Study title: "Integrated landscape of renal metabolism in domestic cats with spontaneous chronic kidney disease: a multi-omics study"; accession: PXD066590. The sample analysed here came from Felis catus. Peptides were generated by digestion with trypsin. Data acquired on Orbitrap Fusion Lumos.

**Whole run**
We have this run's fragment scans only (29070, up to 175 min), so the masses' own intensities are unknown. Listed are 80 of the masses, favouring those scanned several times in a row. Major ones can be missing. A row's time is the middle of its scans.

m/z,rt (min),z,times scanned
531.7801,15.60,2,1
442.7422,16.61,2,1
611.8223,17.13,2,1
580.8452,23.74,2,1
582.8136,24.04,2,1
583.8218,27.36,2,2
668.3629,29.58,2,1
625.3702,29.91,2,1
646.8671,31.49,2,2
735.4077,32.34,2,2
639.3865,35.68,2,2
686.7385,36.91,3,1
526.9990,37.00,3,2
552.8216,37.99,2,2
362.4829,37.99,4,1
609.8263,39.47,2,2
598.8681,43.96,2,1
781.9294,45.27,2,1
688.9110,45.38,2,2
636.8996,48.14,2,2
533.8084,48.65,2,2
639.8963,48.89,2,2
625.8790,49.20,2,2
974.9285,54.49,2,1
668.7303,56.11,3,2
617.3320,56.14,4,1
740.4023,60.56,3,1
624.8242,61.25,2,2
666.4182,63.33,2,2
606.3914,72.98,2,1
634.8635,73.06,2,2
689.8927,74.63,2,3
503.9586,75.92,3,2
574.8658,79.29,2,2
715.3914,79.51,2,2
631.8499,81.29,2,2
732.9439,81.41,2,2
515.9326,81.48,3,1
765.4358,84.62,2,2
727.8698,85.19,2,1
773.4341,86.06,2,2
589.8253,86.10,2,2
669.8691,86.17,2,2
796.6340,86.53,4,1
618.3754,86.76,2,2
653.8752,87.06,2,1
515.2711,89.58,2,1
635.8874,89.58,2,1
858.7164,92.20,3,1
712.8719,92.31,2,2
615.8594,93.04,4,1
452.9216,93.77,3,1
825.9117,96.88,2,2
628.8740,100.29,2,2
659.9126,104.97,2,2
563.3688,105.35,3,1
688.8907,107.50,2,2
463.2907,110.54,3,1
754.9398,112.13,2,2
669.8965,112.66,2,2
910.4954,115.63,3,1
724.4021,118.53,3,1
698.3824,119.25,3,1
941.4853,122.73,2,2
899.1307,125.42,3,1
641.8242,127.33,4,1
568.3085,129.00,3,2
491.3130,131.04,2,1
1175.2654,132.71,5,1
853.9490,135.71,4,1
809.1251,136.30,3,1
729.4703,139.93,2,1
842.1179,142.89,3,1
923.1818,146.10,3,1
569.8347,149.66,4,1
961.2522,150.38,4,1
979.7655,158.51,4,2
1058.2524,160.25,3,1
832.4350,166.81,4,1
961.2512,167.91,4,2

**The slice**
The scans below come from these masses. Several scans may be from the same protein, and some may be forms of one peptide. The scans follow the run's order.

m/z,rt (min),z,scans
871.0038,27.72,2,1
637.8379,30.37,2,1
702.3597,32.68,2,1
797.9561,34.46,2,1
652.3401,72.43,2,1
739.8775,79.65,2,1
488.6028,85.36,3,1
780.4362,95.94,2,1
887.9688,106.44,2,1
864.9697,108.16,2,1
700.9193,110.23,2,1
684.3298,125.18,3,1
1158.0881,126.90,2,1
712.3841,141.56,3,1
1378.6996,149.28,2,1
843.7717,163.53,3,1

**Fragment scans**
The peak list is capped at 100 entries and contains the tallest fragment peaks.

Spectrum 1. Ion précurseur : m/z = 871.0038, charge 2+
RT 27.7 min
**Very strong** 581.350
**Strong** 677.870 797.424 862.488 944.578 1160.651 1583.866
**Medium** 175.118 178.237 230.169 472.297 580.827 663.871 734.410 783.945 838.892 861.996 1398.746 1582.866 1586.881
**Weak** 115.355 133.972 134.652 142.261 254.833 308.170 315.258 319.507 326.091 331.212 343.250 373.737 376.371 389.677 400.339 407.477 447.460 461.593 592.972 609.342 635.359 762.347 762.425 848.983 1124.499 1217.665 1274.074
Sequence: [+229.1629]-IEK[+229.1629]DTDGHLVR
Est. probability: 99%
Fragment matches:
175.118: y1
581.350: y5
797.424: y7
635.359: y9 2+
1398.746: y10
343.250: b1
472.297: b2
944.578: b4
1160.651: b6
580.827: b6 2+
1217.665: b7
609.342: b7 2+
677.870: b8 2+
734.410: b9 2+
783.945: b10 2+
315.258: a1
861.996: precursor-H2O 2+
862.488: precursor-NH3 2+
308.170: internal-GHL
230.169: tag ion

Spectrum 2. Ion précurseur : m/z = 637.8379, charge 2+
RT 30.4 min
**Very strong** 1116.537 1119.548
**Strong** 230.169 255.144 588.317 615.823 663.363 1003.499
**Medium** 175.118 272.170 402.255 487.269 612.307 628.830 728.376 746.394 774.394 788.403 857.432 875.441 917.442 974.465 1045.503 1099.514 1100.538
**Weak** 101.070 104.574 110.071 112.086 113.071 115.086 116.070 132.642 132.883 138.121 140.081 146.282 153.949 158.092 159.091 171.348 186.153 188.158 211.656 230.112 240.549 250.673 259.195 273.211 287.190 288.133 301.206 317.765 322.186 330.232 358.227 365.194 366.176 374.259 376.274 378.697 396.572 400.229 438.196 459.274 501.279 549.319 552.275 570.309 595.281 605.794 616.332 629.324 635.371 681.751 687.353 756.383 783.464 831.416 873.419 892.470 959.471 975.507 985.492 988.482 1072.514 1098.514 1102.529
Sequence: [+229.1629]-GAETWTQPR
Est. probability: 99%
Fragment matches:
175.118: y1
272.170: y2
400.229: y3
501.279: y4
687.353: y5
788.403: y6
917.442: y7
988.482: y8
287.190: b1
358.227: b2
487.269: b3
588.317: b4
774.394: b5
875.441: b6
1003.499: b7
158.092: y1-NH3
255.144: y2-NH3
570.309: b4-H2O
756.383: b5-H2O
857.432: b6-H2O
985.492: b7-H2O
259.195: a1
330.232: a2
459.274: a3
746.394: a5
975.507: a7
628.830: precursor-H2O 2+
629.324: precursor-NH3 2+
101.070: immonium Q
112.086: immonium R-NH3
159.091: immonium W
230.169: tag ion

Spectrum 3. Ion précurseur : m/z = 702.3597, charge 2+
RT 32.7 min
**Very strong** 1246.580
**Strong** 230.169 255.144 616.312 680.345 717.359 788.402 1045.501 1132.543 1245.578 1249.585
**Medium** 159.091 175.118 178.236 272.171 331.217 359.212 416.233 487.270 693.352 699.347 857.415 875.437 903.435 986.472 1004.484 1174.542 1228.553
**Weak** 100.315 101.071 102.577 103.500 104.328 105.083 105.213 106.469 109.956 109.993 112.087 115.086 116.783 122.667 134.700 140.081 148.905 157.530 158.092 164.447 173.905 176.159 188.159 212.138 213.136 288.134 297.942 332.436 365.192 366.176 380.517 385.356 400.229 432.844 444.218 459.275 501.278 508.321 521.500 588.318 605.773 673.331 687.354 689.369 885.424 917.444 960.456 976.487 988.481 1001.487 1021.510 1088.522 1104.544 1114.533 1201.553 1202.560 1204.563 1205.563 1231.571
Against scan 2, this peptide measures about 129.04 Da heavier. Recurring here: that scan's y1, y2, y3, y4, y5, y6, y7 and y8. Shifted by that mass: scan 2's b1 to 416.233 (b2 here), b2 to 487.270 (b3 here), b3 to 616.312 (b4 here), b4 to 717.359 (b5 here), b5 to 903.435 (b6 here).
Sequence: [+229.1629]-EGAETWTQPR
Est. probability: 99%
Fragment matches:
175.118: y1
272.171: y2
400.229: y3
501.278: y4
687.354: y5
788.402: y6
917.444: y7
988.481: y8
1045.501: y9
359.212: b1
416.233: b2
487.270: b3
616.312: b4
717.359: b5
903.435: b6
1004.484: b7
1132.543: b8
158.092: y1-NH3
255.144: y2-NH3
699.347: b5-H2O
885.424: b6-H2O
986.472: b7-H2O
1114.533: b8-H2O
331.217: a1
459.275: a3
588.318: a4
689.369: a5
875.437: a6
976.487: a7
1104.544: a8
693.352: precursor-H2O 2+
288.134: internal-TW
101.071: immonium Q
112.087: immonium R-NH3
159.091: immonium W
230.169: tag ion

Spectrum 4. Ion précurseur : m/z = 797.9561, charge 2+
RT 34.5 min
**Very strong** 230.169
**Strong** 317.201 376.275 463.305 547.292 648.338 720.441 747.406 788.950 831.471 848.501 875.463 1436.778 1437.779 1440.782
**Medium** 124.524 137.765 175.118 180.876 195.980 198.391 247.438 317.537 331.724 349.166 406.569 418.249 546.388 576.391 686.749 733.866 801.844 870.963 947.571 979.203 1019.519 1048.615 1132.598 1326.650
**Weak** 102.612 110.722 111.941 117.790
Sequence: [+229.1629]-STETVQGSISK[+229.1629]
Est. probability: 99%
Fragment matches:
376.275: y1
463.305: y2
576.391: y3
720.441: y5
848.501: y6
947.571: y7
1048.615: y8
317.201: b1
418.249: b2
547.292: b3
648.338: b4
747.406: b5
875.463: b6
1019.519: b8
1132.598: b9
831.471: y6-NH3
788.950: precursor-H2O 2+
230.169: tag ion

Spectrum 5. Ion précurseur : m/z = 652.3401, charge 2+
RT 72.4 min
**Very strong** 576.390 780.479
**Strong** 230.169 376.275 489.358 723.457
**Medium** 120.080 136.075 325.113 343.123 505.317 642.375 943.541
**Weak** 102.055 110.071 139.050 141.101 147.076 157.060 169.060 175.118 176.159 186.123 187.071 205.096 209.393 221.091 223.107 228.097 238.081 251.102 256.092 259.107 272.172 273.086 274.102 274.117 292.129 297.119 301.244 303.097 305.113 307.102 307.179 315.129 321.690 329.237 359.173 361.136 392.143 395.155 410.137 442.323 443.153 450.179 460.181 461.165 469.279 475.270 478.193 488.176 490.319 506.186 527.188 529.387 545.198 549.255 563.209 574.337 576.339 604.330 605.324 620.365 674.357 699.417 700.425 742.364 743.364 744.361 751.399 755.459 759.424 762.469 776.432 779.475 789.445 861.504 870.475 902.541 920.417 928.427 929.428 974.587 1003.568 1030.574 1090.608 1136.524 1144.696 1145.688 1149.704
Sequence: EGSSYGFSLK[+229.1629]
Est. probability: 99%
Fragment matches:
376.275: y1
489.358: y2
576.390: y3
723.457: y4
780.479: y5
943.541: y6
1030.574: y7
187.071: b2
274.102: b3
361.136: b4
762.469: y5-H2O
169.060: b2-H2O
256.092: b3-H2O
343.123: b4-H2O
506.186: b5-H2O
563.209: b6-H2O
102.055: a1
205.096: internal-GF
221.091: internal-YG
223.107: internal-SY-CO
251.102: internal-SY
274.117: internal-GFS-H2O
292.129: internal-GFS
395.155: internal-GSSY
120.080: immonium F
136.075: immonium Y
230.169: tag ion

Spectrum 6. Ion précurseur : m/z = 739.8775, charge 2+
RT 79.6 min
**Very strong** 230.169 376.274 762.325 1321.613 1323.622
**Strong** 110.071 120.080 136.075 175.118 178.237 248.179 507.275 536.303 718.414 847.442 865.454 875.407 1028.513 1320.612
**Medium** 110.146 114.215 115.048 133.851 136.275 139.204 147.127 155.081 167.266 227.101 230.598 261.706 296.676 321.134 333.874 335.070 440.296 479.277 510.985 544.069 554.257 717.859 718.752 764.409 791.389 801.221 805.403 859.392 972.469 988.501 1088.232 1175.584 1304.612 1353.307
Sequence: [+229.1629]-GGYIGSTYFER
Est. probability: 99%
Fragment matches:
175.118: y1
859.392: y7
972.469: y8
507.275: b3
764.409: b6
865.454: b7
1028.513: b8
1175.584: b9
1304.612: b10
847.442: b7-H2O
479.277: a3
120.080: immonium F
136.075: immonium Y
230.169: tag ion

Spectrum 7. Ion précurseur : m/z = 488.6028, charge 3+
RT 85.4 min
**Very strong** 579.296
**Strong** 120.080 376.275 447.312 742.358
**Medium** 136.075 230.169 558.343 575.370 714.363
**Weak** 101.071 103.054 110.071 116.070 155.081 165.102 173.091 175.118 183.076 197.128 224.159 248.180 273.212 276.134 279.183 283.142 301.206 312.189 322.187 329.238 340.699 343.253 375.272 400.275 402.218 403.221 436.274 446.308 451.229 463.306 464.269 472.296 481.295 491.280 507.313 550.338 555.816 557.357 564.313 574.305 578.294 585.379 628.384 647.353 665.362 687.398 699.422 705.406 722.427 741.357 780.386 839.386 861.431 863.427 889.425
Sequence: [+229.1629]-AYDYFQAK[+229.1629]
Est. probability: 99%
Fragment matches:
376.275: y1
447.312: y2
224.159: y2 2+
575.370: y3
301.206: b1
464.269: b2
579.296: b3
742.358: b4
889.425: b5
557.357: y3-H2O
558.343: y3-NH3
705.406: y4-NH3
273.212: a1
436.274: a2
714.363: a4
861.431: a5
276.134: internal-FQ
101.071: immonium Q
120.080: immonium F
136.075: immonium Y
230.169: tag ion

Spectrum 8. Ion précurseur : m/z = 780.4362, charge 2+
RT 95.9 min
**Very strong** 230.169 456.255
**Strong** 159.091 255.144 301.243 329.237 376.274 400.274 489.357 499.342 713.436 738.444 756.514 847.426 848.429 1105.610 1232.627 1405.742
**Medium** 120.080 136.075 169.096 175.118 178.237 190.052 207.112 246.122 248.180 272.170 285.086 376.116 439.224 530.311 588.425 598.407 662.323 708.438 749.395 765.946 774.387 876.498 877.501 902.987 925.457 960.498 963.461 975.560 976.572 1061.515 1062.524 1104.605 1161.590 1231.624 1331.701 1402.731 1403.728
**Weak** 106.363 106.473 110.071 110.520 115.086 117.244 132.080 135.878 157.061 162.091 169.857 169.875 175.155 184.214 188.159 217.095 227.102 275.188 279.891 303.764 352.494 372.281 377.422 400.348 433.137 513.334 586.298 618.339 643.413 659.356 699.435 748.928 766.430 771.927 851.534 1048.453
Sequence: [+229.1629]-VAVVDYVEPSPR
Est. probability: 99%
Fragment matches:
175.118: y1
272.170: y2
456.255: y4
847.426: y7
1061.515: y9
1231.624: y11
329.237: b1
400.274: b2
499.342: b3
598.407: b4
713.436: b5
876.498: b6
975.560: b7
1104.605: b8
255.144: y2-NH3
439.224: y4-NH3
301.243: a1
372.281: a2
136.075: immonium Y
230.169: tag ion

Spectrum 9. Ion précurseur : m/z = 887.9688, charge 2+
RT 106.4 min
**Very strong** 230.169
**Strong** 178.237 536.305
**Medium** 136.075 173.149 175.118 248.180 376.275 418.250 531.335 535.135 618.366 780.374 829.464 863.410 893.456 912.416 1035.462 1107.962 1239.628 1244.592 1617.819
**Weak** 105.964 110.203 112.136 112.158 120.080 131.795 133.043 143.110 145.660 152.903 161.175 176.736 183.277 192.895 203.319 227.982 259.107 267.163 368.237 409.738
Sequence: [+229.1629]-STLSTYLEDC[+57.0215]K[+229.1629]
Est. probability: 99%
Fragment matches:
376.275: y1
536.305: y2
780.374: y4
893.456: y5
1244.592: y8
418.250: b2
531.335: b3
618.366: b4
1239.628: b9
133.043: immonium C(cam)
136.075: immonium Y
230.169: tag ion

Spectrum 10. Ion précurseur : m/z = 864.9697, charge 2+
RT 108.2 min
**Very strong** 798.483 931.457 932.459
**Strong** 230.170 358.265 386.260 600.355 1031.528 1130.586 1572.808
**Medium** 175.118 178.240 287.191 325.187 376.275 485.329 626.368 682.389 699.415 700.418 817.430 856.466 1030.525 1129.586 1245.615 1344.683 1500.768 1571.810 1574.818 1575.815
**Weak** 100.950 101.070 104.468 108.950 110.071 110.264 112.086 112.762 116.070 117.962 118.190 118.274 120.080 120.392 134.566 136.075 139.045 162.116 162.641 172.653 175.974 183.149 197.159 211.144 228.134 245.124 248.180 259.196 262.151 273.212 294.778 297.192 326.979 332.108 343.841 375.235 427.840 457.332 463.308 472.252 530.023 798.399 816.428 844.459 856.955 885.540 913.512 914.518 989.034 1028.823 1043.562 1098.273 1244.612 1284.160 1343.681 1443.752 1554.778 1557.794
Sequence: [+229.1629]-GVVDSEDVPLNLSR
Est. probability: 99%
Fragment matches:
175.118: y1
262.151: y2
375.235: y3
699.415: y6
798.483: y7
913.512: y8
1129.586: y10
1244.612: y11
1343.681: y12
287.191: b1
386.260: b2
485.329: b3
600.355: b4
816.428: b6
931.457: b7
1030.525: b8
245.124: y2-NH3
472.252: y4-NH3
682.389: y6-NH3
259.196: a1
358.265: a2
457.332: a3
183.149: internal-PL-CO
211.144: internal-PL
228.134: internal-LN
325.187: internal-PLN
332.108: internal-DSE
112.086: immonium R-NH3
230.170: tag ion
914.518: y8 13C

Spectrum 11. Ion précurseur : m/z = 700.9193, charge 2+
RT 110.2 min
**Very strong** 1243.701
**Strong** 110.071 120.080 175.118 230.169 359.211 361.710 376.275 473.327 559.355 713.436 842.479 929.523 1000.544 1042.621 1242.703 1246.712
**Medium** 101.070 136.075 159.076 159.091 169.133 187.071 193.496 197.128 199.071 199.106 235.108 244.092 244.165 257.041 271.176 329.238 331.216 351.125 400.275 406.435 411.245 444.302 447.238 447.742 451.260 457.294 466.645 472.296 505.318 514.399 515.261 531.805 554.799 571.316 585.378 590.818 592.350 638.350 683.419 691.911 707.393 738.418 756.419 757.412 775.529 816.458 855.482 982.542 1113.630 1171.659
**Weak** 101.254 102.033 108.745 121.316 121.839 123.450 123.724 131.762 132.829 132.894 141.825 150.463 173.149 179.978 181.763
Sequence: [+229.1629]-ELLQESALIR
Est. probability: 99%
Fragment matches:
175.118: y1
559.355: y5
816.458: y7
1042.621: y9
359.211: b1
472.296: b2
585.378: b3
713.436: b4
842.479: b5
1000.544: b7
1113.630: b8
271.176: y2-NH3
982.542: b7-H2O
331.216: a1
444.302: a2
691.911: precursor-H2O 2+
101.070: immonium Q
230.169: tag ion

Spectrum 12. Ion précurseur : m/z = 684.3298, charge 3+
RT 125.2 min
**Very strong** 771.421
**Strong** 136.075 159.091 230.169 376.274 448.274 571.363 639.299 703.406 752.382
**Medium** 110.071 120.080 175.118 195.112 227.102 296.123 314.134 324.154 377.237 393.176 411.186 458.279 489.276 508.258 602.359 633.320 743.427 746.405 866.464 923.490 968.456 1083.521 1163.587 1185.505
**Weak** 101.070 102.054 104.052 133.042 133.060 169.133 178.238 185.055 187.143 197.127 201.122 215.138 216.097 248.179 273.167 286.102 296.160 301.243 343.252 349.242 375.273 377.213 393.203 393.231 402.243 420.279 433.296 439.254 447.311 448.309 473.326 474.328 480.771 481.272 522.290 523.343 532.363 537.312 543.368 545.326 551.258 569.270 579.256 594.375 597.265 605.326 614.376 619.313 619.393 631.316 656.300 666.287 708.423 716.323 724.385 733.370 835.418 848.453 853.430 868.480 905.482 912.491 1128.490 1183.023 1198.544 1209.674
Sequence: [+229.1629]-YDMLTDC[+57.0215]GYTISQVR
Est. probability: 99%
Fragment matches:
175.118: y1
402.243: y3
489.276: y4
602.359: y5
703.406: y6
866.464: y7
923.490: y8
1083.521: y9
1198.544: y10
393.231: b1
508.258: b2
639.299: b3
752.382: b4
853.430: b5
968.456: b6
1128.490: b7
1185.505: b8
848.453: y7-H2O
905.482: y8-H2O
835.418: b5-H2O
724.385: a4
101.070: immonium Q
104.052: immonium M
133.042: immonium C(cam)
136.075: immonium Y
230.169: tag ion

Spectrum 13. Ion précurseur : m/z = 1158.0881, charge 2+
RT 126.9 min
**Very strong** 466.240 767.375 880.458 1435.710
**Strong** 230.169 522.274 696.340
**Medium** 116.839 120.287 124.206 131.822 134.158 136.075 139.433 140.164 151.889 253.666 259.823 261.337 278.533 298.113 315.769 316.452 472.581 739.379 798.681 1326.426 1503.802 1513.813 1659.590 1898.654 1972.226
Sequence: [+229.1629]-YESSALPAGQLTSLSDYAGR
Est. probability: 90%
Fragment matches:
466.240: y4
1435.710: y14
522.274: b2
696.340: b4
767.375: b5
880.458: b6
739.379: a5
136.075: immonium Y
230.169: tag ion

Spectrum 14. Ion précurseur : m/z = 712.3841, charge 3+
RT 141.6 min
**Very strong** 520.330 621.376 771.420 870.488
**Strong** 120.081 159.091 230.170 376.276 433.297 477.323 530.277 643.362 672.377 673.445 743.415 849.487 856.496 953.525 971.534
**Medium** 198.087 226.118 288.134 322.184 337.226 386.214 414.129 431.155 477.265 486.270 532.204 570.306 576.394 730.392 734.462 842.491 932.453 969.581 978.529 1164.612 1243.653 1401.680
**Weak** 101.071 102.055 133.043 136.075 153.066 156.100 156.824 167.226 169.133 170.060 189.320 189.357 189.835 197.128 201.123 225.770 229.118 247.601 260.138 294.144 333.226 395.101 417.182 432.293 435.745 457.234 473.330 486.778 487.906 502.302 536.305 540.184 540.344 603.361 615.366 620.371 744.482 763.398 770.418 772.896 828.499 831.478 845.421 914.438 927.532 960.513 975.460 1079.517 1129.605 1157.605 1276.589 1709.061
Sequence: [+229.1629]-DGQLQVTWEDLTSGK[+229.1629]
Est. probability: 99%
Fragment matches:
376.276: y1
433.297: y2
520.330: y3
621.376: y4
734.462: y5
849.487: y6
978.529: y7
1164.612: y8
530.277: b3
643.362: b4
771.420: b5
870.488: b6
971.534: b7
1157.605: b8
1401.680: b10
603.361: y4-H2O
831.478: y6-H2O
960.513: y7-H2O
953.525: b7-H2O
615.366: a4
842.491: a6
201.123: internal-VT
229.118: internal-DL
260.138: internal-TW-CO
288.134: internal-TW
431.155: internal-WED
532.204: internal-TWED
101.071: immonium Q
102.055: immonium E
159.091: immonium W
230.170: tag ion

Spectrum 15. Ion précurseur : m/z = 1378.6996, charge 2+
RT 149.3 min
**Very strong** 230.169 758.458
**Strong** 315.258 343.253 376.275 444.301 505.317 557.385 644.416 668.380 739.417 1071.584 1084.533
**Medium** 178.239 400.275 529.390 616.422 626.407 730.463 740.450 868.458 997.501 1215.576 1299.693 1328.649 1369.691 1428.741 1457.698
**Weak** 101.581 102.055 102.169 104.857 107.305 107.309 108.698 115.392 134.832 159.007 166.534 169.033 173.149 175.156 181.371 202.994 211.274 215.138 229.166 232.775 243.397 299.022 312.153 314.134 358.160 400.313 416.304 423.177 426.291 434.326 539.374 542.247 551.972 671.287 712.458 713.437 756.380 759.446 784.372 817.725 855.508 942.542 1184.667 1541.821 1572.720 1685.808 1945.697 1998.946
Sequence: [+229.1629]-ITLSNPSELDELMSEEAYEK[+229.1629]
Est. probability: 99%
Fragment matches:
376.275: y1
505.317: y2
668.380: y3
739.417: y4
868.458: y5
997.501: y6
1084.533: y7
1215.576: y8
1328.649: y9
1457.698: y10
1572.720: y11
1685.808: y12
1998.946: y15
343.253: b1
444.301: b2
557.385: b3
644.416: b4
758.458: b5
855.508: b6
942.542: b7
1071.584: b8
1184.667: b9
1299.693: b10
1428.741: b11
1541.821: b12
426.291: b2-H2O
539.374: b3-H2O
626.407: b4-H2O
740.450: b5-H2O
315.258: a1
416.304: a2
529.390: a3
616.422: a4
730.463: a5
1369.691: precursor-H2O 2+
215.138: internal-TL
314.134: internal-PSE
358.160: internal-ELD
542.247: internal-PSELD
671.287: internal-PSELDE
102.055: immonium E
230.169: tag ion

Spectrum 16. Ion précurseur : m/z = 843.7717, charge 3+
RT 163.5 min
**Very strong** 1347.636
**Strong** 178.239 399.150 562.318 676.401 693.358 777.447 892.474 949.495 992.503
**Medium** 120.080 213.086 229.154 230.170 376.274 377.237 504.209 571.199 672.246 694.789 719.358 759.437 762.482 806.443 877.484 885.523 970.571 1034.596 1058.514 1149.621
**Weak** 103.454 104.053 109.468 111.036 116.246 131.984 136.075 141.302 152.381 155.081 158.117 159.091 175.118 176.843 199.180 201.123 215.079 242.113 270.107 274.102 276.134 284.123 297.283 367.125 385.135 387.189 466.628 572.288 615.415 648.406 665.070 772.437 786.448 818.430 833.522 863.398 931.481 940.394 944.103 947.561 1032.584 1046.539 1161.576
Sequence: [+229.1629]-GFQMLADPGSFDSNAFTLLLR
Est. probability: 98%
Fragment matches:
175.118: y1
615.415: y5
762.482: y6
833.522: y7
947.561: y8
1034.596: y9
1149.621: y10
562.318: b3
693.358: b4
806.443: b5
877.484: b6
992.503: b7
242.113: internal-PGS
270.107: internal-DPG
284.123: internal-ADP
504.209: internal-PGSFD
104.053: immonium M
120.080: immonium F
230.170: tag ion

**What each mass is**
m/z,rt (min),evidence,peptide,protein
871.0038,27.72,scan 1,[+229.1629]-IEK[+229.1629]DTDGHLVR,PDZK1
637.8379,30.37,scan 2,[+229.1629]-GAETWTQPR,PDZK1
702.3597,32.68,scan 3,[+229.1629]-EGAETWTQPR,PDZK1
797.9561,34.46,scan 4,[+229.1629]-STETVQGSISK[+229.1629],TRAP1
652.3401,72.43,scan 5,EGSSYGFSLK[+229.1629],PDZK1
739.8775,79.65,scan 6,[+229.1629]-GGYIGSTYFER,UBE2M
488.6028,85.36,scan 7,[+229.1629]-AYDYFQAK[+229.1629],PDZK1
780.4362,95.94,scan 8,[+229.1629]-VAVVDYVEPSPR,TXNRD2
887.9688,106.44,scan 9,[+229.1629]-STLSTYLEDC[+57.0215]K[+229.1629],NFE2L3
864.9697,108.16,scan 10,[+229.1629]-GVVDSEDVPLNLSR,TRAP1
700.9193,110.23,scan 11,[+229.1629]-ELLQESALIR,TRAP1
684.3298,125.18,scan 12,[+229.1629]-YDMLTDC[+57.0215]GYTISQVR,OLFML3
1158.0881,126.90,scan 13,[+229.1629]-YESSALPAGQLTSLSDYAGR,TRAP1
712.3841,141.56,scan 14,[+229.1629]-DGQLQVTWEDLTSGK[+229.1629],TXNRD2
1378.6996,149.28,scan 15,[+229.1629]-ITLSNPSELDELMSEEAYEK[+229.1629],GCSH
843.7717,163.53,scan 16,[+229.1629]-GFQMLADPGSFDSNAFTLLLR,NFE2L3

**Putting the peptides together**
- Scans 1, 2, 3, 5 and 7: 5 peptides of PDZ domain-containing protein (PDZK1, A0ABI7ZKX1). These scans cover residues 101-111, 200-209, 216-225 and 532-539 of its 592 residues.
- Scans 4, 10, 11 and 13: 4 peptides of Histidine kinase/HSP90-like ATPase domain-containing protein (TRAP1, A0ABI7WSF0). These scans cover residues 91-101, 403-426 and 484-503 of its 718 residues.
- Scans 8 and 14: 2 peptides of thioredoxin-disulfide reductase (NADPH) (TXNRD2, A0ABI7ZHH9). These scans cover residues 41-52 and 265-279 of its 498 residues.
- Scans 9 and 16: 2 peptides of COMM domain-containing protein 3 (NFE2L3, A0ABI7YEE0). These scans cover residues 146-166 and 217-227 of its 331 residues.